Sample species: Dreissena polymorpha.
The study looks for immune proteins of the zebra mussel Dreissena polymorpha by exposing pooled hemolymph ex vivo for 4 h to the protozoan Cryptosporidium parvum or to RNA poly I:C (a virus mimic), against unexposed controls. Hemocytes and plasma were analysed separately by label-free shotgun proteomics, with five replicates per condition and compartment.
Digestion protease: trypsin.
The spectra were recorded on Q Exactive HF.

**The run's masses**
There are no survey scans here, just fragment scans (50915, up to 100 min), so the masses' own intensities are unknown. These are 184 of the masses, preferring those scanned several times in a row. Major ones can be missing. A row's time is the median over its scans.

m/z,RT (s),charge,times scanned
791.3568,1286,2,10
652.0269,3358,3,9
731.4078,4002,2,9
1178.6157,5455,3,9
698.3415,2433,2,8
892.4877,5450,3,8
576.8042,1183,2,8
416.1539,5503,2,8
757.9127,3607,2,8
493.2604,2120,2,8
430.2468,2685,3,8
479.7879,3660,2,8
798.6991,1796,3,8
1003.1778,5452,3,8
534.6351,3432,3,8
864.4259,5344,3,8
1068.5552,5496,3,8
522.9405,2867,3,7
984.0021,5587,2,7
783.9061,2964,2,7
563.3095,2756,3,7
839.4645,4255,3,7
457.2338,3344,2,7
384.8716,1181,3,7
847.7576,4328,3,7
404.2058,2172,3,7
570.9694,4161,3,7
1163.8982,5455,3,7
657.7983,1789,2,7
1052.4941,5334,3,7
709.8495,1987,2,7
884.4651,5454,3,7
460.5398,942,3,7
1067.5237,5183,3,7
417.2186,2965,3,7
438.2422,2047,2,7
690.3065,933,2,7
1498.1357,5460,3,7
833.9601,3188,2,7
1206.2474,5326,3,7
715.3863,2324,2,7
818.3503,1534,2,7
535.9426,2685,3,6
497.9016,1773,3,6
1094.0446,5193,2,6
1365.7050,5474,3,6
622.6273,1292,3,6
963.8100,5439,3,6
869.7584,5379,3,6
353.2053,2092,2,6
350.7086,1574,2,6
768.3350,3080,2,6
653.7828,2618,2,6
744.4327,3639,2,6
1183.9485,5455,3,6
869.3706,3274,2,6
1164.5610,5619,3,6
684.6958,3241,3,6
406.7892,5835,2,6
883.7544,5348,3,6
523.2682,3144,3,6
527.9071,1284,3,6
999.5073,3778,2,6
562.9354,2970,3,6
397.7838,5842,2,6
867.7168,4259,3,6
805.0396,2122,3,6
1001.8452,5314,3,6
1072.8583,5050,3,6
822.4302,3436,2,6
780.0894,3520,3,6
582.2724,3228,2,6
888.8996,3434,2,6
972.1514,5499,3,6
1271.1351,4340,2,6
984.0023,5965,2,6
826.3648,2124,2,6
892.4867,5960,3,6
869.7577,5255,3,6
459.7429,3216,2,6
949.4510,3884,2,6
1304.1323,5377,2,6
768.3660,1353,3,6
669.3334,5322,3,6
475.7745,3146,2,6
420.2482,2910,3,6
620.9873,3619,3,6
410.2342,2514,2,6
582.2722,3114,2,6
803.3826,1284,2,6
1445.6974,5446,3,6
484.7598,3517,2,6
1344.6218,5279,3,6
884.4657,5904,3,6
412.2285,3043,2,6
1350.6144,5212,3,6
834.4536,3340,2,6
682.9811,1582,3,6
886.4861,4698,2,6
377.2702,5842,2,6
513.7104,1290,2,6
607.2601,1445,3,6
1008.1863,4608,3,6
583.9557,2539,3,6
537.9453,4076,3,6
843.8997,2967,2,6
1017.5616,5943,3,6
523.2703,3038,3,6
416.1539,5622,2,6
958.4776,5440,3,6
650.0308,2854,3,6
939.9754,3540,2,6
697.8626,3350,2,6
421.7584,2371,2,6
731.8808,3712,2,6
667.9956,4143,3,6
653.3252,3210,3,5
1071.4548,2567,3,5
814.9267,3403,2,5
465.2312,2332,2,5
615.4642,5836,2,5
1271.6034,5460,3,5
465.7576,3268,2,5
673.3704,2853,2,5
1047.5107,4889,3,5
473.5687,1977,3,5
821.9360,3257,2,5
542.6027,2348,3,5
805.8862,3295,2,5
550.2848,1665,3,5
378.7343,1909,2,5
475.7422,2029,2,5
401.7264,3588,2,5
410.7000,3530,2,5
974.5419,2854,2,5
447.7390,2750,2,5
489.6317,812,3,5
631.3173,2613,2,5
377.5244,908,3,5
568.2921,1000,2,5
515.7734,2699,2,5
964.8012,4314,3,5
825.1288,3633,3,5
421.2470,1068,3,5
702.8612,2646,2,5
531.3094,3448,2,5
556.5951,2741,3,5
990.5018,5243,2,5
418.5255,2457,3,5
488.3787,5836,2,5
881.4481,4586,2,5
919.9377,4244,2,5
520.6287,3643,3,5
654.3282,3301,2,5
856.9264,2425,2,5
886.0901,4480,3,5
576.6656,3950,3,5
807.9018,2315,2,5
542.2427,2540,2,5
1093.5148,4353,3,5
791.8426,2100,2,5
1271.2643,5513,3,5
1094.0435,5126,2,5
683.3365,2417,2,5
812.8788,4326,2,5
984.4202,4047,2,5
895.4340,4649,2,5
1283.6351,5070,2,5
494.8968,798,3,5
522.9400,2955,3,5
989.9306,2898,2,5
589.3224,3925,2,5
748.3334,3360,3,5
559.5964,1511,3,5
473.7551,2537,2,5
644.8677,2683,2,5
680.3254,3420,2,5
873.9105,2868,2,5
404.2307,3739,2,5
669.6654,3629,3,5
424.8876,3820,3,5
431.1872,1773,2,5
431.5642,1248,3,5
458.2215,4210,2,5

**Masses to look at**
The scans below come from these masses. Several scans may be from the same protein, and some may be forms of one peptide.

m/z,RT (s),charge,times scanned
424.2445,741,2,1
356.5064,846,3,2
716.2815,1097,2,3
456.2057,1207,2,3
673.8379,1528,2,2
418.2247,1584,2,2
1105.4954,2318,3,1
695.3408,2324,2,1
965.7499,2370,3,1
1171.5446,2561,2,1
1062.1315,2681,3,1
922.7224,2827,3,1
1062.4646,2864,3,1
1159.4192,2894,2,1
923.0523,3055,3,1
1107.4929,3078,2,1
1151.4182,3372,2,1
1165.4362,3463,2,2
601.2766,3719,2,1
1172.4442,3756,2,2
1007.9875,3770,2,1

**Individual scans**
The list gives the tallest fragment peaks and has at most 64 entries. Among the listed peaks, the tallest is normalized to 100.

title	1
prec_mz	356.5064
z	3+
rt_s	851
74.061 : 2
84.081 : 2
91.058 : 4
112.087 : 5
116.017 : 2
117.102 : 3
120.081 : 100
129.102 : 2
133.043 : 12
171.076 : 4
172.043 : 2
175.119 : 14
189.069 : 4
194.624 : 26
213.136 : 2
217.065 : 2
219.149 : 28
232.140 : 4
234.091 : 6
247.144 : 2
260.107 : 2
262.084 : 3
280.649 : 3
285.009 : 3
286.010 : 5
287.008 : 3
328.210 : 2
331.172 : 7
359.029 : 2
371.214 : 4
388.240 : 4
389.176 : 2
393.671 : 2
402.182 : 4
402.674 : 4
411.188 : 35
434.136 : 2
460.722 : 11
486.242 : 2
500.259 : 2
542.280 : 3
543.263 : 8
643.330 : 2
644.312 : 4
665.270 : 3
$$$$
Sequence: FVC[Carbamidomethyl]TGDGRR - 0.99
Protein: Uncharacterized protein (DPMN_031324, A0A9D4RH80)
Peaks accounted for: 74.061 T immonium, 112.087 R-NH3 immonium, 120.081 F immonium, 133.043 C(cam) immonium, 175.119 y1, 194.624 y3 2+, 219.149 a2, 234.091 internal C[Carbamidomethyl]T-CO, 247.144 b2, 260.107 internal VC[Carbamidomethyl], 262.084 internal C[Carbamidomethyl]T, 280.649 y5 2+, 331.172 y6 2+, 371.214 y3-NH3, 388.240 y3, 402.182 y7-H2O 2+, 402.674 y7-NH3 2+, 411.188 y7 2+, 434.136 internal C[Carbamidomethyl]TGD, 460.722 y8 2+, 486.242 y4-NH3, 542.280 y5-H2O, 543.263 y5-NH3, 643.330 y6-H2O, 644.312 y6-NH3

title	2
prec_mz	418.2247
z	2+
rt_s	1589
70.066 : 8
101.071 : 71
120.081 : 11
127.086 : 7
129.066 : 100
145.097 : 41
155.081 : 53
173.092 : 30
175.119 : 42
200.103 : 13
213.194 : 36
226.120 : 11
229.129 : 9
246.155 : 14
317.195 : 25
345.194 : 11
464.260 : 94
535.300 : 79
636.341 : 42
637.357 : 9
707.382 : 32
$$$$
Sequence: GAATAFAAR - 0.99
Protein: Uncharacterized protein (DPMN_031324, A0A9D4RH80)
Peaks accounted for: 101.071 a2, 120.081 F immonium, 129.066 b2, 145.097 internal AT-CO, 155.081 internal AT-H2O, 173.092 internal AT, 175.119 y1, 200.103 b3, 229.129 y2-NH3, 246.155 y2, 317.195 y3, 345.194 y7-H2O 2+, 464.260 y4, 535.300 y5, 636.341 y6, 707.382 y7

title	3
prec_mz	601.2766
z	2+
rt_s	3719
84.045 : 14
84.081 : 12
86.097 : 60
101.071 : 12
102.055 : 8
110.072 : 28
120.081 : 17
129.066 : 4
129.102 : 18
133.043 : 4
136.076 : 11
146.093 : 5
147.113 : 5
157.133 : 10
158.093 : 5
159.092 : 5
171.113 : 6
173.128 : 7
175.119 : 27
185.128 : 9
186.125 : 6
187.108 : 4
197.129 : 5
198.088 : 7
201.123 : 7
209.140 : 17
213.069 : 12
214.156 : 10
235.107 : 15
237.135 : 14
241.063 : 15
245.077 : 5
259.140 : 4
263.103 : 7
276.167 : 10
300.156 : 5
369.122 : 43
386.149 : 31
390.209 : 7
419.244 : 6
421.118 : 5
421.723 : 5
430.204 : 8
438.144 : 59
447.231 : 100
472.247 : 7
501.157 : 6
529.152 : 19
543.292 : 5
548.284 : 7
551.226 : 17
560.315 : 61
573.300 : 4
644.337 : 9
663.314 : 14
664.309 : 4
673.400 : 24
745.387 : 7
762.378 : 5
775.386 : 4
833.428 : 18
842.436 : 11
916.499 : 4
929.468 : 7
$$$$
Sequence: C[Pyro-carbamidomethyl]PQC[Carbamidomethyl]LIGNTR - 0.75
Protein: Uncharacterized protein (DPMN_031324, A0A9D4RH80), if the peptide is right
Peaks accounted for: 84.045 Q-NH3 immonium, 86.097 L/I immonium, 101.071 Q immonium, 133.043 C(cam) immonium, 158.093 y1-NH3, 171.113 internal IG, 175.119 y1, 213.069 a2, 241.063 b2, 259.140 y2-NH3, 276.167 y2, 369.122 b3, 386.149 internal PQC[Carbamidomethyl], 390.209 y3, 430.204 y4-NH3, 447.231 y4, 472.247 y8-H2O 2+, 501.157 a4, 529.152 b4, 543.292 y5-NH3, 560.315 y5, 673.400 y6, 833.428 y7

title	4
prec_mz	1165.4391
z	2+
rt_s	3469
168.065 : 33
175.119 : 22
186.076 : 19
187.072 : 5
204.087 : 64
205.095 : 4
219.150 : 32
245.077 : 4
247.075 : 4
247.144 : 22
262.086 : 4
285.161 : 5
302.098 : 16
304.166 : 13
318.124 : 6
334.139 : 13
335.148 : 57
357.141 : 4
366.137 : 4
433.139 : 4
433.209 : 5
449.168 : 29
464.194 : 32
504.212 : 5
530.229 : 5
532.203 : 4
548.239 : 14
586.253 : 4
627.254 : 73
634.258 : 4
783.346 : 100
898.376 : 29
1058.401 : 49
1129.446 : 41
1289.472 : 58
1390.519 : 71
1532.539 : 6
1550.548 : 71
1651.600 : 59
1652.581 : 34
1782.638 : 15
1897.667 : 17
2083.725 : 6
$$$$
Sequence: VFGEDMTC[Carbamidomethyl]TC[Carbamidomethyl]AC[Carbamidomethyl]DGVYEC[Carbamidomethyl]R - 0.99
Protein: Uncharacterized protein (DPMN_031324, A0A9D4RH80)
Peaks accounted for: 175.119 y1, 187.072 internal GE, 219.150 a2, 245.077 internal ED, 247.075 internal DM, 247.144 b2, 262.086 internal TC[Carbamidomethyl], 302.098 internal GED, 304.166 b3, 318.124 y2-NH3, 334.139 internal FGE, 335.148 y2, 433.139 internal GEDM, 433.209 b4, 449.168 internal FGED, 464.194 y3, 530.229 b5-H2O, 548.239 b5, 627.254 y4, 783.346 y6, 898.376 y7, 1058.401 y8, 1129.446 y9, 1289.472 y10, 1390.519 y11, 1532.539 y12-H2O, 1550.548 y12, 1651.600 y13, 1782.638 y14, 1897.667 y15, 2083.725 y17

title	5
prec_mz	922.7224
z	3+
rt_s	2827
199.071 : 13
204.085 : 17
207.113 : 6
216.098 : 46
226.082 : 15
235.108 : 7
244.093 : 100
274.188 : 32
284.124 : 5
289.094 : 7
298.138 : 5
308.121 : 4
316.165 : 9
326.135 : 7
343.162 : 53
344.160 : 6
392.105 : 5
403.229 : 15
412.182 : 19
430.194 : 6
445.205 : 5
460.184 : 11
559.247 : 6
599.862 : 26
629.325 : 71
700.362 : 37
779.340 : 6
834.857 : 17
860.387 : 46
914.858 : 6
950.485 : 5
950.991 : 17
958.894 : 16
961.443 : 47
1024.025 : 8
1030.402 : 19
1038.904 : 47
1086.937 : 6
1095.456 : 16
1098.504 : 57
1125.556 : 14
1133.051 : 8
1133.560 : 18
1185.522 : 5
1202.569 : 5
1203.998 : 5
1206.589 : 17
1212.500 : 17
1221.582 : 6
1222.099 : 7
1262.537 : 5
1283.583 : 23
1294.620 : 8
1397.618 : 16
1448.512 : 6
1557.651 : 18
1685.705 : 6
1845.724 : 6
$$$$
Sequence: NEVSFIC[Carbamidomethyl]AC[Carbamidomethyl]QC[Carbamidomethyl]NGQHTC[Carbamidomethyl]APEEVR - 0.99
Protein: Uncharacterized protein (DPMN_031324, A0A9D4RH80)
Peaks accounted for: 207.113 internal SF-CO, 216.098 a2, 226.082 b2-H2O, 235.108 internal SF, 244.093 b2, 274.188 y2, 289.094 internal C[Carbamidomethyl]Q, 298.138 internal APE, 326.135 b3-NH3, 343.162 b3, 392.105 internal C[Carbamidomethyl]AC[Carbamidomethyl], 403.229 y3, 412.182 b4-H2O, 430.194 b4, 559.247 b5-H2O, 629.325 y5, 700.362 y6, 779.340 y13 2+, 834.857 y14-NH3 2+, 860.387 y7, 914.858 y15-NH3 2+, 958.894 y16 2+, 961.443 y8, 1030.402 y17-NH3 2+, 1038.904 y17 2+, 1086.937 y18-NH3 2+, 1095.456 y18 2+, 1098.504 y9, 1203.998 y20-NH3 2+, 1212.500 y20 2+, 1283.583 y11, 1397.618 y12, 1557.651 y13, 1685.705 y14, 1845.724 y15

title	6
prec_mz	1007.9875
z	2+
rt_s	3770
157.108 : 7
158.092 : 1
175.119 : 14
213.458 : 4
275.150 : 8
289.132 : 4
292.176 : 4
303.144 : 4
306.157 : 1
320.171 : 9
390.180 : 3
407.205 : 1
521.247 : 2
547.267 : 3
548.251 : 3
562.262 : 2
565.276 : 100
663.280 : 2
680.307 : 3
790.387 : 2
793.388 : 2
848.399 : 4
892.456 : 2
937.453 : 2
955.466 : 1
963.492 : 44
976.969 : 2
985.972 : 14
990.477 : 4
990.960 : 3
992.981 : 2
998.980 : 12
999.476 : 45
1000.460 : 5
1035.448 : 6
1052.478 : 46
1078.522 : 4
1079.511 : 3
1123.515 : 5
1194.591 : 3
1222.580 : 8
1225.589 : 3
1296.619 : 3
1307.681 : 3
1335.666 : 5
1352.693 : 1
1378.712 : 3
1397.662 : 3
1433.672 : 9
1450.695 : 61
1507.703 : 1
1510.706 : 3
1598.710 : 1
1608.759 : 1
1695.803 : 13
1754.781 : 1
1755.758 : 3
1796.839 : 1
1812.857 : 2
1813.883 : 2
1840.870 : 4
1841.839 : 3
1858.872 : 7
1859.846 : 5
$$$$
Sequence: RYPGGSTAFDAVIDGTTMR - 0.99
Protein: Uncharacterized protein (DPMN_031324, A0A9D4RH80)
Peaks accounted for: 157.108 y1-H2O, 158.092 y1-NH3, 175.119 y1, 289.132 y2-NH3, 292.176 a2, 303.144 b2-NH3, 306.157 y2, 320.171 b2, 390.180 y3-NH3, 407.205 y3, 547.267 y5-H2O, 548.251 y5-NH3, 562.262 b11 2+, 565.276 y5, 663.280 y6-NH3, 680.307 y6, 790.387 b8, 793.388 y7, 848.399 y17 2+, 892.456 y8, 937.453 b9, 963.492 y9, 998.980 precursor-H2O 2+, 999.476 precursor-NH3 2+, 1035.448 b10-NH3, 1052.478 b10, 1078.522 y10, 1123.515 b11, 1194.591 a12, 1222.580 b12, 1225.589 y11, 1296.619 y12, 1307.681 a13, 1335.666 b13, 1397.662 y13, 1433.672 b14-NH3, 1450.695 b14, 1507.703 b15, 1608.759 b16, 1695.803 y17, 1812.857 a18, 1840.870 b18, 1841.839 y18-NH3, 1858.872 y18

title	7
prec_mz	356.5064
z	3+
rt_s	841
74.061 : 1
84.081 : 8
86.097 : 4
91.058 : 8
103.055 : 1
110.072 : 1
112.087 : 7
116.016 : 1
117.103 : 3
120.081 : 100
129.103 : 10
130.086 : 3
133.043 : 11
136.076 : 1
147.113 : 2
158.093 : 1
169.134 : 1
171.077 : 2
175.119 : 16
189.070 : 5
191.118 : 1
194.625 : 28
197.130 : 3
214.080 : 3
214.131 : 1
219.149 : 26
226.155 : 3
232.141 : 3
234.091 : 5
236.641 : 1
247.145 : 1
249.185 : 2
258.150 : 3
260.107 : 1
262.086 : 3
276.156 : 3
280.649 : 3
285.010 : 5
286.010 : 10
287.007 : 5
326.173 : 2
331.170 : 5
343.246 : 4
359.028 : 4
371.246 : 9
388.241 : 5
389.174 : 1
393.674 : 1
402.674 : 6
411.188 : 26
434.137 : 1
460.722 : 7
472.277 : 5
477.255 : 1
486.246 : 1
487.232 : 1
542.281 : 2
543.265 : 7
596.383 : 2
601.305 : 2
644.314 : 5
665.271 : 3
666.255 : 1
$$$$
The same precursor as scan 1 and at about the same time. The peaks in common include scan 1's b2, y1, y3, y3 2+, y5 2+, y6 2+, y7 2+ and y8 2+.
Sequence: FVC[Carbamidomethyl]TGDGRR - 0.99
Protein: Uncharacterized protein (DPMN_031324, A0A9D4RH80)
Peaks accounted for: 74.061 T immonium, 112.087 R-NH3 immonium, 120.081 F immonium, 133.043 C(cam) immonium, 158.093 y1-NH3, 175.119 y1, 194.625 y3 2+, 214.131 internal GR, 219.149 a2, 234.091 internal C[Carbamidomethyl]T-CO, 247.145 b2, 260.107 internal VC[Carbamidomethyl], 262.086 internal C[Carbamidomethyl]T, 280.649 y5 2+, 331.170 y6 2+, 388.241 y3, 402.674 y7-NH3 2+, 411.188 y7 2+, 434.137 internal C[Carbamidomethyl]TGD, 460.722 y8 2+, 486.246 y4-NH3, 542.281 y5-H2O, 543.265 y5-NH3, 644.314 y6-NH3

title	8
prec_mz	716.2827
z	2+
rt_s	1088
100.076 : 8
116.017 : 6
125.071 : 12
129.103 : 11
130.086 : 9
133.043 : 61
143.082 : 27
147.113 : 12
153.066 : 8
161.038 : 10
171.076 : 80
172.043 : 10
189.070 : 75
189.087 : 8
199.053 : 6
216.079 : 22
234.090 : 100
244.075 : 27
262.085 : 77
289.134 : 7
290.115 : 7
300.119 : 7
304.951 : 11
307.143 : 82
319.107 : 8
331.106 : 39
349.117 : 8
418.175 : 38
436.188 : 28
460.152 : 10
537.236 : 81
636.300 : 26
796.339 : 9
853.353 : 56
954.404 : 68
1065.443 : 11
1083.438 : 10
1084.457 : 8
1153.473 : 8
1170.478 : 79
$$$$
Sequence: C[Carbamidomethyl]TSETGC[Carbamidomethyl]VTEC[Carbamidomethyl]K - 0.99
Protein: Uncharacterized protein (DPMN_031324, A0A9D4RH80)
Peaks accounted for: 129.103 y1-H2O, 130.086 y1-NH3, 133.043 a1, 147.113 y1, 171.076 internal TS-H2O, 189.087 internal TS, 234.090 a2, 244.075 b2-H2O, 262.085 b2, 289.134 y2-H2O, 290.115 y2-NH3, 307.143 y2, 319.107 internal TGC[Carbamidomethyl], 331.106 b3-H2O, 349.117 b3, 418.175 y3-H2O, 436.188 y3, 460.152 b4-H2O, 537.236 y4, 636.300 y5, 796.339 y6, 853.353 y7, 954.404 y8, 1065.443 y9-H2O, 1083.438 y9, 1170.478 y10

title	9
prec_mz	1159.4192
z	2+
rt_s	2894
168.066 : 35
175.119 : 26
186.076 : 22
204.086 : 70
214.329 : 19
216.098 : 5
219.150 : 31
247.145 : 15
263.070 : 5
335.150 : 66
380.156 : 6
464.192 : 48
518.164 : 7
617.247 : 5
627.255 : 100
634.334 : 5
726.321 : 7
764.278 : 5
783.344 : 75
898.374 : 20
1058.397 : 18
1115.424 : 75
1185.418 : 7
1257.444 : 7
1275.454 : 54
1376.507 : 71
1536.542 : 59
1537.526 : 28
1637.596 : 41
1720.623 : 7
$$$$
Sequence: VFGDN[Deamidated]M[Oxidation]TC[Carbamidomethyl]TC[Carbamidomethyl]GC[Carbamidomethyl]DGVYEC[Carbamidomethyl]R - 0.85; VFGDNM[Oxidation]TC[Carbamidomethyl]TC[Carbamidomethyl]GC[Carbamidomethyl]DGVYEC[Carbamidomethyl]R at M+1 - 0.05
A deamidated peptide is hard to tell from a heavier isotope of the unmodified one.
Protein: Uncharacterized protein (DPMN_031324, A0A9D4RH80)
Peaks accounted for, assuming the first: 175.119 y1, 219.150 a2, 247.145 b2, 263.070 internal N[Deamidated]M[Oxidation], 335.150 y2, 464.192 y3, 627.255 y4, 726.321 y5, 783.344 y6, 898.374 y7, 1058.397 y8, 1115.424 y9, 1257.444 y10-H2O, 1275.454 y10, 1376.507 y11, 1536.542 y12, 1637.596 y13, 1720.623 y14-CH4SO

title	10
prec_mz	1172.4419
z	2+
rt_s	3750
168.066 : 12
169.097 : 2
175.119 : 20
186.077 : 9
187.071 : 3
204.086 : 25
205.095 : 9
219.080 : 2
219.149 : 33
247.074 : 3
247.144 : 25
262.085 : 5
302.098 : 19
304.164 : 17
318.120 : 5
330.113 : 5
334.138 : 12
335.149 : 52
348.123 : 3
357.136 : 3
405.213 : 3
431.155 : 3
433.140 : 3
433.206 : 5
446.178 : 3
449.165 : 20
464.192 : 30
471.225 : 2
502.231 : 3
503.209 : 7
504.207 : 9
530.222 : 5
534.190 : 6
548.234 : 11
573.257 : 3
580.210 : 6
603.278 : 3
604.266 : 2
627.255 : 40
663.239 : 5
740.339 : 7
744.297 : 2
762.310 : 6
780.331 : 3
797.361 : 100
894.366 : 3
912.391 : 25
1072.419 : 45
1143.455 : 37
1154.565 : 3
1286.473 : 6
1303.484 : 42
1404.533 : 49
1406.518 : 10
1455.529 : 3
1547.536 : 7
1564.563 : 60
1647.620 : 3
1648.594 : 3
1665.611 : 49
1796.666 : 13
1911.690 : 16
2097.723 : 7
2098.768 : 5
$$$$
Sequence: unassigned

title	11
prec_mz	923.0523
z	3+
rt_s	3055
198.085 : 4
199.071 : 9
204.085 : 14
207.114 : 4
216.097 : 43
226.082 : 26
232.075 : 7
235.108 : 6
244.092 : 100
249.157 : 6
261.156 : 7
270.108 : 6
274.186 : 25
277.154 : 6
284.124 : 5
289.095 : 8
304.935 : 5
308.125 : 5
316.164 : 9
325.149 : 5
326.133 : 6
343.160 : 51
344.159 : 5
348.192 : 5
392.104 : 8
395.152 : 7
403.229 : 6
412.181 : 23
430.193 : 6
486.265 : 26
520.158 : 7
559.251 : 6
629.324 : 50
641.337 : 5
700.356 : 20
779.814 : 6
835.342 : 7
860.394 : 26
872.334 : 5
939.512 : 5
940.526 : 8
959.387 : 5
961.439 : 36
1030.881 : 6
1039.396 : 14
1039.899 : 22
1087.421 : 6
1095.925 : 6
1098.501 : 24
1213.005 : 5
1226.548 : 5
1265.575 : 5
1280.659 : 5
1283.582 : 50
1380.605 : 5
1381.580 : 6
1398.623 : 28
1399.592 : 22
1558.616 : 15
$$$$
Relative to scan 5, the neutral mass is about 0.99 Da heavier. Shared peaks include that scan's y2, y3, y5, y6, y7, y8, y9 and y11. Shifted by that mass, divided by the ion's charge: that scan's y12 to 1398.623, y13 to 1558.616, y16 2+ to 959.387, y17 2+ to 1039.396, y20 2+ to 1213.005.
Sequence: NEVSFIC[Carbamidomethyl]AC[Carbamidomethyl]QC[Carbamidomethyl]N[Deamidated]GQHTC[Carbamidomethyl]APEEVR - 0.99
Protein: Uncharacterized protein (DPMN_031324, A0A9D4RH80)
Peaks accounted for: 207.114 internal SF-CO, 216.097 a2, 226.082 b2-H2O, 232.075 internal C[Carbamidomethyl]A, 235.108 internal SF, 244.092 b2, 274.186 y2, 289.095 internal C[Carbamidomethyl]Q, 325.149 b3-H2O, 326.133 b3-NH3, 343.160 b3, 348.192 internal SFI, 392.104 internal C[Carbamidomethyl]AC[Carbamidomethyl], 403.229 y3, 412.181 b4-H2O, 430.193 b4, 559.251 b5-H2O, 629.324 y5, 700.356 y6, 779.814 y13 2+, 835.342 y14-NH3 2+, 860.394 y7, 959.387 y16 2+, 961.439 y8, 1030.881 y17-NH3 2+, 1039.396 y17 2+, 1039.899 y17 2+ isotope, 1087.421 y18-NH3 2+, 1095.925 y18 2+, 1098.501 y9, 1213.005 y20 2+, 1226.548 y10, 1265.575 y11-H2O, 1283.582 y11, 1380.605 y12-H2O, 1381.580 y12-NH3, 1398.623 y12, 1558.616 y13

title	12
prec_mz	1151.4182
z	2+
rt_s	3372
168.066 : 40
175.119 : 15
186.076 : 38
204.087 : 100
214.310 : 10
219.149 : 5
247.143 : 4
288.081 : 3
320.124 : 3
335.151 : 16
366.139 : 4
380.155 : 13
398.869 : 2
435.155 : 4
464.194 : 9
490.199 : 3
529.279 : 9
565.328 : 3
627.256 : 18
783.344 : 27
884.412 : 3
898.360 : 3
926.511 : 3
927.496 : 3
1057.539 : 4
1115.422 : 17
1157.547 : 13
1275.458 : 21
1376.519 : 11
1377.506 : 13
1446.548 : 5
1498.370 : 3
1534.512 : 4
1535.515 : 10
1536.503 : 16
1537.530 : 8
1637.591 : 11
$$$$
Against scan 9, the neutral mass is about 16.00 Da lighter. The peaks in common include scan 9's y3, y4, y6, y7, y9, y10, y11 and y13.
Sequence: VFGDN[Deamidated]MTC[Carbamidomethyl]TC[Carbamidomethyl]GC[Carbamidomethyl]DGVYEC[Carbamidomethyl]R - 0.85
Protein: Uncharacterized protein (DPMN_031324, A0A9D4RH80)
Peaks accounted for: 175.119 y1, 219.149 a2, 247.143 b2, 288.081 internal GDN[Deamidated], 320.124 internal FGD, 335.151 y2, 464.194 y3, 627.256 y4, 783.344 y6, 898.360 y7, 1115.422 y9, 1275.458 y10, 1376.519 y11, 1536.503 y12, 1637.591 y13

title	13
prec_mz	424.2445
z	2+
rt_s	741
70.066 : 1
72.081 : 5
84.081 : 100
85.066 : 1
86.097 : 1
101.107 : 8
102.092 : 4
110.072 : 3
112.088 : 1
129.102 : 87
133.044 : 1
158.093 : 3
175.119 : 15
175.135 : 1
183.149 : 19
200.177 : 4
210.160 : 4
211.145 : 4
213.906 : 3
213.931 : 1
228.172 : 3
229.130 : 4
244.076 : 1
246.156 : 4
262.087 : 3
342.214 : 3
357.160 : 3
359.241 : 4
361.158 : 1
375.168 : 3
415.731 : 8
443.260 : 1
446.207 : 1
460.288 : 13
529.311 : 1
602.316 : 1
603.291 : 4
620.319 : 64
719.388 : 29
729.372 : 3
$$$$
Sequence: KVC[Carbamidomethyl]TLAR - 0.99
Protein: Uncharacterized protein (DPMN_031324, A0A9D4RH80)
Peaks accounted for: 72.081 V immonium, 84.081 K-NH3 immonium, 86.097 L/I immonium, 101.107 a1, 112.088 R-NH3 immonium, 133.044 C(cam) immonium, 158.093 y1-NH3, 175.119 y1, 200.177 a2, 210.160 b2-H2O, 211.145 b2-NH3, 228.172 b2, 229.130 y2-NH3, 244.076 internal C[Carbamidomethyl]T-H2O, 246.156 y2, 262.087 internal C[Carbamidomethyl]T, 342.214 y3-NH3, 357.160 internal C[Carbamidomethyl]TL-H2O, 359.241 y3, 375.168 internal C[Carbamidomethyl]TL, 415.731 precursor-NH3 2+, 443.260 y4-NH3, 446.207 internal C[Carbamidomethyl]TLA, 460.288 y4, 603.291 y5-NH3, 620.319 y5, 719.388 y6

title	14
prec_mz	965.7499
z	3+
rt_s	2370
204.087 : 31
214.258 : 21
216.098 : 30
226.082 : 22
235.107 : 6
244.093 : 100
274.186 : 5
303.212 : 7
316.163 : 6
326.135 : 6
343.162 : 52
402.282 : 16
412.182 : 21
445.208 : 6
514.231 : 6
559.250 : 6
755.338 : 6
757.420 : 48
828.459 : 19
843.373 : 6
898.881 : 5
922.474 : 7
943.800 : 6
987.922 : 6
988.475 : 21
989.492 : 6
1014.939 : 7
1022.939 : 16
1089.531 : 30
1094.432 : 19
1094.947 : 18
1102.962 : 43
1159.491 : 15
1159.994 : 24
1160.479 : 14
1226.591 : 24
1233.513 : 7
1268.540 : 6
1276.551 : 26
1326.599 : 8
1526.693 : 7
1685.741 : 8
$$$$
Sequence: NEVSFIC[Carbamidomethyl]AC[Carbamidomethyl]QC[Carbamidomethyl]NGQHTC[Carbamidomethyl]APEEVRK at M+1 - 0.90
Protein: Uncharacterized protein (DPMN_031324, A0A9D4RH80)
Peaks accounted for: 216.098 a2, 226.082 b2-H2O, 235.107 internal SF, 244.093 b2, 303.212 y2, 326.135 b3-NH3, 343.162 b3, 402.282 y3, 412.182 b4-H2O, 559.250 b5-H2O, 757.420 y6, 828.459 y7, 843.373 y14 2+, 898.881 y15-NH3 2+, 988.475 y8, 1022.939 y17 2+, 1089.531 y9, 1094.432 y18-NH3 2+, 1102.962 y18 2+, 1159.491 y19 2+, 1159.994 y19 2+ isotope, 1226.591 y10, 1276.551 y21 2+, 1685.741 y14

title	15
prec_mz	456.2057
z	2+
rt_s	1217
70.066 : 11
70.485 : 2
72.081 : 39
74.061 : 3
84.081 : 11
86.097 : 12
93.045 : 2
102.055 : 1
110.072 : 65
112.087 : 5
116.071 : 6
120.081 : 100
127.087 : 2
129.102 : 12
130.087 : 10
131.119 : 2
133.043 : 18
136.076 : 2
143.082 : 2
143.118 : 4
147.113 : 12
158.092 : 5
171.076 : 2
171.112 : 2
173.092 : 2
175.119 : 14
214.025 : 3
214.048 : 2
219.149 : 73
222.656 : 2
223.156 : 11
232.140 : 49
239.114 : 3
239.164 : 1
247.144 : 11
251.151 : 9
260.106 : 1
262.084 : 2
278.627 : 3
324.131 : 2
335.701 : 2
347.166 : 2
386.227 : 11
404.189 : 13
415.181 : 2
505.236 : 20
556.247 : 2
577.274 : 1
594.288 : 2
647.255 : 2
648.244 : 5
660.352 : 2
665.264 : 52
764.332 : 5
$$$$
Against scan 1, this peptide measures about 156.10 Da lighter. Shared peaks include that scan's b2 and y1. Moved by the same mass: that scan's y3 to 232.140 (y2 here).
Sequence: FVC[Carbamidomethyl]TGDGR - 0.99
Protein: Uncharacterized protein (DPMN_031324, A0A9D4RH80)
Peaks accounted for: 72.081 V immonium, 74.061 T immonium, 112.087 R-NH3 immonium, 120.081 F immonium, 133.043 C(cam) immonium, 158.092 y1-NH3, 175.119 y1, 219.149 a2, 232.140 y2, 247.144 b2, 260.106 internal VC[Carbamidomethyl], 262.084 internal C[Carbamidomethyl]T, 324.131 y6-H2O 2+, 347.166 y3, 404.189 y4, 505.236 y5, 647.255 y6-H2O, 648.244 y6-NH3, 665.264 y6, 764.332 y7

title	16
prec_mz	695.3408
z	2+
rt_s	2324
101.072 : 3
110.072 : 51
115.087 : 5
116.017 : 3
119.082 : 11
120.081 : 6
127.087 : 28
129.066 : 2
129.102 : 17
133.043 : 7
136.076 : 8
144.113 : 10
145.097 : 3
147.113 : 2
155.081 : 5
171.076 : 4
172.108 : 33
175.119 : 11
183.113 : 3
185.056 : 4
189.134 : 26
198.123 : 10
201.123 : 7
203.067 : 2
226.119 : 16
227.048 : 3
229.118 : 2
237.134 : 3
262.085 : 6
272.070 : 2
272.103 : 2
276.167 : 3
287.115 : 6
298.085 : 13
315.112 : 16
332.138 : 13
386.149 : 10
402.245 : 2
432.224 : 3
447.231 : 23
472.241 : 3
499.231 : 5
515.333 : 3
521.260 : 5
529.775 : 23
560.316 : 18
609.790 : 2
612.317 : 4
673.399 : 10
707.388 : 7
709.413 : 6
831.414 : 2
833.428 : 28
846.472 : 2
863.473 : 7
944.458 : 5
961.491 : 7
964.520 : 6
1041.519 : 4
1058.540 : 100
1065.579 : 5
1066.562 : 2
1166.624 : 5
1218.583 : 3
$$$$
Sequence: K[Carbamyl]C[Carbamidomethyl]PQC[Carbamidomethyl]LIGNTR - 0.85
Protein: Uncharacterized protein (DPMN_031324, A0A9D4RH80)
Peaks accounted for: 101.072 Q immonium, 133.043 C(cam) immonium, 144.113 a1, 175.119 y1, 198.123 internal PQ-CO, 226.119 internal PQ, 276.167 y2, 315.112 b2-NH3, 332.138 b2, 386.149 internal C[Carbamidomethyl]PQ, 447.231 y4, 472.241 y8-H2O 2+, 499.231 internal PQC[Carbamidomethyl]L, 521.260 y9-NH3 2+, 529.775 y9 2+, 560.316 y5, 609.790 y10 2+, 612.317 internal PQC[Carbamidomethyl]LI, 673.399 y6, 833.428 y7, 944.458 y8-NH3, 961.491 y8, 1041.519 y9-NH3, 1058.540 y9, 1218.583 y10

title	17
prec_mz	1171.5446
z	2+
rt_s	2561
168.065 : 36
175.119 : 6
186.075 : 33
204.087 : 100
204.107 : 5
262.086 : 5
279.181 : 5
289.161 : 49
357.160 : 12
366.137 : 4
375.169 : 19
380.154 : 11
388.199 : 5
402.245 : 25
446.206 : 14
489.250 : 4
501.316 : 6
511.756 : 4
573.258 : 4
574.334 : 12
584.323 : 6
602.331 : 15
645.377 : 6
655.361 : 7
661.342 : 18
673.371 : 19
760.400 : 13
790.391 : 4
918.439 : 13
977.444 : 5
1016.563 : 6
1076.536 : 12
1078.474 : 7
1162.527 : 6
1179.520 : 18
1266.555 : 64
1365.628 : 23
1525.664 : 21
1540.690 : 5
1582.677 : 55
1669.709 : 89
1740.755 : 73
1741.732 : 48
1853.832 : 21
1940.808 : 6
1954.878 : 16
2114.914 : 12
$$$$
Sequence: KVC[Carbamidomethyl]TLASGC[Carbamidomethyl]VSTC[Carbamidomethyl]QEC[Carbamidomethyl]VIGGR - 0.99
Protein: Uncharacterized protein (DPMN_031324, A0A9D4RH80)
Peaks accounted for: 175.119 y1, 262.086 internal C[Carbamidomethyl]T, 289.161 y3, 357.160 internal C[Carbamidomethyl]TL-H2O, 375.169 internal C[Carbamidomethyl]TL, 388.199 b3, 402.245 y4, 446.206 internal C[Carbamidomethyl]TLA, 489.250 b4, 501.316 y5, 574.334 a5, 584.323 b5-H2O, 602.331 b5, 645.377 a6, 655.361 b6-H2O, 661.342 y6, 673.371 b6, 760.400 b7, 790.391 y7, 918.439 y8, 977.444 b9, 1076.536 b10, 1078.474 y9, 1162.527 precursor-H2O 2+, 1179.520 y10, 1266.555 y11, 1365.628 y12, 1525.664 y13, 1582.677 y14, 1669.709 y15, 1740.755 y16, 1853.832 y17, 1940.808 b17, 1954.878 y18, 2114.914 y19

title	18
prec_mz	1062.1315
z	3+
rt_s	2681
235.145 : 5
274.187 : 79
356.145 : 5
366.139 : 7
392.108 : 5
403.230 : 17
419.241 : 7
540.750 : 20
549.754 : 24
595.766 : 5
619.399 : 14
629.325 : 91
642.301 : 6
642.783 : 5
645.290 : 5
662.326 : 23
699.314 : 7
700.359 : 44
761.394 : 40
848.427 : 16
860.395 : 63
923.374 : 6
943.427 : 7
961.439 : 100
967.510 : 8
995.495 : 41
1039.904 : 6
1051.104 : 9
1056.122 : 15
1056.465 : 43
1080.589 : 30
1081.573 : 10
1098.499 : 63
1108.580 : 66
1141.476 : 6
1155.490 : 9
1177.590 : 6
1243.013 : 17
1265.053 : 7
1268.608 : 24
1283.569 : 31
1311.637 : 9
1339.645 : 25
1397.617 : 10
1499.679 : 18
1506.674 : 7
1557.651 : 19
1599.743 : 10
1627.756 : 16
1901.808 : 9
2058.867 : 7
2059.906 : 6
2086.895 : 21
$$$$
Compared with scan 5, the neutral mass is about 418.23 Da heavier. Recurring here: that scan's y5, y6, y7, y8, y9, y11, y12 and y13. Shifted by that mass: that scan's b2 to 662.326 (b5 here), b3 to 761.394 (b6 here), b4 to 848.427 (b7 here).
Sequence: VYRNEVSFIC[Carbamidomethyl]AC[Carbamidomethyl]QC[Carbamidomethyl]NGQHTC[Carbamidomethyl]APEEVR - 0.99
Protein: Uncharacterized protein (DPMN_031324, A0A9D4RH80)
Peaks accounted for: 235.145 a2, 274.187 y2, 356.145 internal PEE, 392.108 internal C[Carbamidomethyl]AC[Carbamidomethyl], 403.230 y3, 419.241 b3, 540.750 y9-H2O 2+, 549.754 y9 2+, 629.325 y5, 662.326 b5, 699.314 y12 2+, 700.359 y6, 761.394 b6, 848.427 b7, 860.395 y7, 923.374 y15 2+, 943.427 y8-H2O, 961.439 y8, 995.495 b8, 1056.122 precursor-H2O 3+, 1056.465 precursor-NH3 3+, 1080.589 a9, 1098.499 y9, 1108.580 b9, 1243.013 b20 2+, 1268.608 b10, 1283.569 y11, 1339.645 b11, 1397.617 y12, 1499.679 b12, 1557.651 y13, 1901.808 b15, 2086.895 b17

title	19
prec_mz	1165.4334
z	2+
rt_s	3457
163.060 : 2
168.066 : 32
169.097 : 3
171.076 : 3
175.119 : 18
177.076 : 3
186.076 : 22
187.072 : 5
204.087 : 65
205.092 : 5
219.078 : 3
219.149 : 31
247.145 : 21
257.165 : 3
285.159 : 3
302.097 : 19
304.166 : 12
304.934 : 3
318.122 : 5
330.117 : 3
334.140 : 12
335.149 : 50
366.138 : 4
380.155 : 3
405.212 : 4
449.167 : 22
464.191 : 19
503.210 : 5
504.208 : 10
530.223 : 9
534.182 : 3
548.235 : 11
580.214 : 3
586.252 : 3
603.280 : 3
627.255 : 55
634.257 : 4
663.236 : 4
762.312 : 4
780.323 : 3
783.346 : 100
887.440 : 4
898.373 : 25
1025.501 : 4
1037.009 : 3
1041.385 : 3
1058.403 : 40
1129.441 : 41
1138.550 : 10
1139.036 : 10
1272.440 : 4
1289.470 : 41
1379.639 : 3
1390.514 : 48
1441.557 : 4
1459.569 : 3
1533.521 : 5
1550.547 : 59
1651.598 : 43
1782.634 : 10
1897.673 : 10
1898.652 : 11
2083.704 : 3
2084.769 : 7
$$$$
Same precursor as scan 4 and at about the same time. Recurring here: scan 4's y8, y9, y10, y11, y12, y13, y14 and y15.
Sequence: VFGEDMTC[Carbamidomethyl]TC[Carbamidomethyl]AC[Carbamidomethyl]DGVYEC[Carbamidomethyl]R - 0.99
Protein: Uncharacterized protein (DPMN_031324, A0A9D4RH80)
Peaks accounted for: 175.119 y1, 187.072 internal GE, 219.149 a2, 247.145 b2, 302.097 internal GED, 304.166 b3, 318.122 y2-NH3, 334.140 internal FGE, 335.149 y2, 449.167 internal FGED, 464.191 y3, 530.223 b5-H2O, 548.235 b5, 627.255 y4, 762.312 b7-H2O, 780.323 b7, 783.346 y6, 898.373 y7, 1058.403 y8, 1129.441 y9, 1272.440 y10-NH3, 1289.470 y10, 1390.514 y11, 1533.521 y12-NH3, 1550.547 y12, 1651.598 y13, 1782.634 y14, 1897.673 y15

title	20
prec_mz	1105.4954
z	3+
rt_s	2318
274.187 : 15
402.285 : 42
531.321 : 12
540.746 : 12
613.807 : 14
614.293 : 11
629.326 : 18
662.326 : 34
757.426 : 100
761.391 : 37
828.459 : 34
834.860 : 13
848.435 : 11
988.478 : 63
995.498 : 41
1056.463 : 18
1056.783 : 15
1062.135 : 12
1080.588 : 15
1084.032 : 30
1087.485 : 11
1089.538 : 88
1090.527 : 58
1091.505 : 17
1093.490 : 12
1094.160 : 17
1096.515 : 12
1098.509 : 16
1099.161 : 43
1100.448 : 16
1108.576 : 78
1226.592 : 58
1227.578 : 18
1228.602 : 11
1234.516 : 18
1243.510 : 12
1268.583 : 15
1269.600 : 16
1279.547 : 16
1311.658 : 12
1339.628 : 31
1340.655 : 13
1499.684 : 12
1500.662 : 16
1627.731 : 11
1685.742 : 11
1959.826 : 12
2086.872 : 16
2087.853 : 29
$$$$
Sequence: VYRNEVSFIC[Carbamidomethyl]AC[Carbamidomethyl]QC[Carbamidomethyl]N[Deamidated]GQHTC[Carbamidomethyl]APEEVRK at M+1 - 0.65; VYRNEVSFIC[Carbamidomethyl]AC[Carbamidomethyl]QC[Carbamidomethyl]NGQHTC[Carbamidomethyl]APEEVRK at M+2 - 0.15; VYRNEVSFIC[Carbamidomethyl]AC[Carbamidomethyl]QC[Carbamidomethyl]NGQ[Deamidated]HTC[Carbamidomethyl]APEEVRK at M+1 - 0.05
A deamidated peptide is hard to tell from a heavier isotope of the unmodified one.
Protein: Uncharacterized protein (DPMN_031324, A0A9D4RH80)
Peaks accounted for, assuming the first: 402.285 y3, 531.321 y4, 613.807 y10 2+, 662.326 b5, 757.426 y6, 761.391 b6, 828.459 y7, 834.860 y14-H2O 2+, 848.435 b7, 988.478 y8, 995.498 b8, 1080.588 a9, 1089.538 y9, 1099.161 precursor-H2O 3+, 1108.576 b9, 1226.592 y10, 1234.516 b20-H2O 2+, 1243.510 b20 2+, 1311.658 a11, 1339.628 b11, 1499.684 b12, 1627.731 b13, 1959.826 b16, 2087.853 b17

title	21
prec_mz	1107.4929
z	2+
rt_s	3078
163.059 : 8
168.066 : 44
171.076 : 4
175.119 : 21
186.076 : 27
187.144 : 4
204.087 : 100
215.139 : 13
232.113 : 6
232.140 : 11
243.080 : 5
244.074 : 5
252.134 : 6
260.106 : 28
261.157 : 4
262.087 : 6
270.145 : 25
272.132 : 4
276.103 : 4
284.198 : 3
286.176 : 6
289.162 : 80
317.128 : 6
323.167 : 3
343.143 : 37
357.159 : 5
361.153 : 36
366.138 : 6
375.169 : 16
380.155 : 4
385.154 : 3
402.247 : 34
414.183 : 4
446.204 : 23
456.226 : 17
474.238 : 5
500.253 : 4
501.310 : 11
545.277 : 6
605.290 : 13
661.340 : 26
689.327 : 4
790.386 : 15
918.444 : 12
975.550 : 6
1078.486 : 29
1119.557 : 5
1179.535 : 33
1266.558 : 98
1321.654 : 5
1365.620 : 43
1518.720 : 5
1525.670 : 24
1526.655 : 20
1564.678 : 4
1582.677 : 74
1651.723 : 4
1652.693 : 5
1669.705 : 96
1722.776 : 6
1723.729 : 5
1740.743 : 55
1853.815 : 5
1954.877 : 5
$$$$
Compared with scan 17, the neutral mass is about 128.10 Da lighter. Shared peaks include that scan's y11, y12, y13, y14, y15, y16, y17 and y18. Moved by the same mass: that scan's b4 to 361.153 (b3 here), b5 to 474.238 (b4 here), b6 to 545.277 (b5 here).
Sequence: VC[Carbamidomethyl]TLASGC[Carbamidomethyl]VSTC[Carbamidomethyl]QEC[Carbamidomethyl]VIGGR - 0.99
Protein: Uncharacterized protein (DPMN_031324, A0A9D4RH80)
Peaks accounted for: 175.119 y1, 187.144 internal TL-CO, 215.139 internal TL, 232.113 a2, 232.140 y2, 244.074 internal C[Carbamidomethyl]T-H2O, 260.106 b2, 262.087 internal C[Carbamidomethyl]T, 272.132 y3-NH3, 286.176 internal TLA, 289.162 y3, 317.128 internal GC[Carbamidomethyl]V, 343.143 b3-H2O, 357.159 internal C[Carbamidomethyl]TL-H2O, 361.153 b3, 375.169 internal C[Carbamidomethyl]TL, 402.247 y4, 446.204 internal C[Carbamidomethyl]TLA, 456.226 b4-H2O, 474.238 b4, 501.310 y5, 545.277 b5, 661.340 y6, 689.327 b7, 790.386 y7, 918.444 y8, 1078.486 y9, 1179.535 y10, 1266.558 y11, 1365.620 y12, 1525.670 y13, 1564.678 y14-H2O, 1582.677 y14, 1652.693 y15-NH3, 1669.705 y15, 1723.729 y16-NH3, 1740.743 y16, 1853.815 y17, 1954.877 y18

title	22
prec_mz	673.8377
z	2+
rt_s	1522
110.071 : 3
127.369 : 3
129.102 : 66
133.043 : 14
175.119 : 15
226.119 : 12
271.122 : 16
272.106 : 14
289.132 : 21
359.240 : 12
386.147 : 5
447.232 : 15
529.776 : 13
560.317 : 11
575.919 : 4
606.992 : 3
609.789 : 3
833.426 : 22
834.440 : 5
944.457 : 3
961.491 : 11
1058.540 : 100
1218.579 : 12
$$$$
Against scan 16, this peptide measures about 43.01 Da lighter. Recurring here: scan 16's y4, y5, y7, y8, y9, y9 2+, y10 and y10 2+. Shifted by that mass: that scan's b2 to 289.132.
Sequence: KC[Carbamidomethyl]PQC[Carbamidomethyl]LIGNTR - 0.99
Protein: Uncharacterized protein (DPMN_031324, A0A9D4RH80)
Peaks accounted for: 133.043 C(cam) immonium, 175.119 y1, 226.119 internal PQ, 271.122 b2-H2O, 272.106 b2-NH3, 289.132 b2, 386.147 internal C[Carbamidomethyl]PQ, 447.232 y4, 529.776 y9 2+, 560.317 y5, 609.789 y10 2+, 833.426 y7, 944.457 y8-NH3, 961.491 y8, 1058.540 y9, 1218.579 y10

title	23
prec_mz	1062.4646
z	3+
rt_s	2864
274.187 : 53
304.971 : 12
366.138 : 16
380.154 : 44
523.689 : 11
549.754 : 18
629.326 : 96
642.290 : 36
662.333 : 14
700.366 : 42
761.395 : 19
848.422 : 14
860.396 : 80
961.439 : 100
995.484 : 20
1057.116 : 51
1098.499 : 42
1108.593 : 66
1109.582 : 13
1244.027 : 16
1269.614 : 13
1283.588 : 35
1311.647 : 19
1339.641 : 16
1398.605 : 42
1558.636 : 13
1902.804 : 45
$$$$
Relative to scan 18, the neutral mass is about 1.00 Da heavier. Shared peaks include that scan's y2, y5, y6, y7, y8, y9, y9 2+ and y11. Moved by the same mass: that scan's b15 to 1902.804, y12 to 1398.605, y13 to 1558.636.
Sequence: VYRNEVSFIC[Carbamidomethyl]AC[Carbamidomethyl]QC[Carbamidomethyl]N[Deamidated]GQHTC[Carbamidomethyl]APEEVR - 0.98
Protein: Uncharacterized protein (DPMN_031324, A0A9D4RH80)
Peaks accounted for: 274.187 y2, 549.754 y9 2+, 629.326 y5, 642.290 y11 2+, 662.333 b5, 700.366 y6, 761.395 b6, 848.422 b7, 860.396 y7, 961.439 y8, 995.484 b8, 1098.499 y9, 1108.593 b9, 1283.588 y11, 1311.647 a11, 1339.641 b11, 1398.605 y12, 1558.636 y13, 1902.804 b15

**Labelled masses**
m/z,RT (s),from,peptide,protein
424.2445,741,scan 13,KVC[Carbamidomethyl]TLAR,Uncharacterized protein (A0A9D4RH80)
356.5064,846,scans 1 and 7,FVC[Carbamidomethyl]TGDGRR,Uncharacterized protein (A0A9D4RH80)
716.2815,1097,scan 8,C[Carbamidomethyl]TSETGC[Carbamidomethyl]VTEC[Carbamidomethyl]K,Uncharacterized protein (A0A9D4RH80)
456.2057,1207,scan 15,FVC[Carbamidomethyl]TGDGR,Uncharacterized protein (A0A9D4RH80)
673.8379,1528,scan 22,KC[Carbamidomethyl]PQC[Carbamidomethyl]LIGNTR,Uncharacterized protein (A0A9D4RH80)
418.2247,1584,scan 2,GAATAFAAR,Uncharacterized protein (A0A9D4RH80)
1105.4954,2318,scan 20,VYRNEVSFIC[Carbamidomethyl]AC[Carbamidomethyl]QC[Carbamidomethyl]N[Deamidated]GQHTC[Carbamidomethyl]APEEVRK at M+1 (uncertain),Uncharacterized protein (A0A9D4RH80)
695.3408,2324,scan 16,K[Carbamyl]C[Carbamidomethyl]PQC[Carbamidomethyl]LIGNTR,Uncharacterized protein (A0A9D4RH80)
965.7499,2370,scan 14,NEVSFIC[Carbamidomethyl]AC[Carbamidomethyl]QC[Carbamidomethyl]NGQHTC[Carbamidomethyl]APEEVRK at M+1,Uncharacterized protein (A0A9D4RH80)
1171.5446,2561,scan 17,KVC[Carbamidomethyl]TLASGC[Carbamidomethyl]VSTC[Carbamidomethyl]QEC[Carbamidomethyl]VIGGR,Uncharacterized protein (A0A9D4RH80)
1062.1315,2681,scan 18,VYRNEVSFIC[Carbamidomethyl]AC[Carbamidomethyl]QC[Carbamidomethyl]NGQHTC[Carbamidomethyl]APEEVR,Uncharacterized protein (A0A9D4RH80)
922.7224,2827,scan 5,NEVSFIC[Carbamidomethyl]AC[Carbamidomethyl]QC[Carbamidomethyl]NGQHTC[Carbamidomethyl]APEEVR,Uncharacterized protein (A0A9D4RH80)
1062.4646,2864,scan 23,VYRNEVSFIC[Carbamidomethyl]AC[Carbamidomethyl]QC[Carbamidomethyl]N[Deamidated]GQHTC[Carbamidomethyl]APEEVR,Uncharacterized protein (A0A9D4RH80)
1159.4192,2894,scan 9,VFGDN[Deamidated]M[Oxidation]TC[Carbamidomethyl]TC[Carbamidomethyl]GC[Carbamidomethyl]DGVYEC[Carbamidomethyl]R,Uncharacterized protein (A0A9D4RH80)
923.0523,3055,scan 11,NEVSFIC[Carbamidomethyl]AC[Carbamidomethyl]QC[Carbamidomethyl]N[Deamidated]GQHTC[Carbamidomethyl]APEEVR,Uncharacterized protein (A0A9D4RH80)
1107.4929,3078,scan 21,VC[Carbamidomethyl]TLASGC[Carbamidomethyl]VSTC[Carbamidomethyl]QEC[Carbamidomethyl]VIGGR,Uncharacterized protein (A0A9D4RH80)
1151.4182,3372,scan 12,VFGDN[Deamidated]MTC[Carbamidomethyl]TC[Carbamidomethyl]GC[Carbamidomethyl]DGVYEC[Carbamidomethyl]R,Uncharacterized protein (A0A9D4RH80)
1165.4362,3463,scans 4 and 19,VFGEDMTC[Carbamidomethyl]TC[Carbamidomethyl]AC[Carbamidomethyl]DGVYEC[Carbamidomethyl]R,Uncharacterized protein (A0A9D4RH80)
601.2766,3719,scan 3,C[Pyro-carbamidomethyl]PQC[Carbamidomethyl]LIGNTR (uncertain),"Uncharacterized protein (A0A9D4RH80), if the peptide is right"
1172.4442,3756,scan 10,unknown,-
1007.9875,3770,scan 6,RYPGGSTAFDAVIDGTTMR,Uncharacterized protein (A0A9D4RH80)

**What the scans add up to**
- Scans 1, 2, 4, 5, 6, 7, 8, 9, 11, 12, 13, 14, 15, 16, 17, 18, 19, 20, 21, 22 and 23: 15 peptides of Uncharacterized protein (DPMN_031324, A0A9D4RH80). These scans cover residues 1275-1311, 1399-1419, 1486-1504, 1508-1514, 1555-1562, 1664-1684, 1695-1722 and 1747-1765 of its 3067 residues. Scan 3 may belong here too.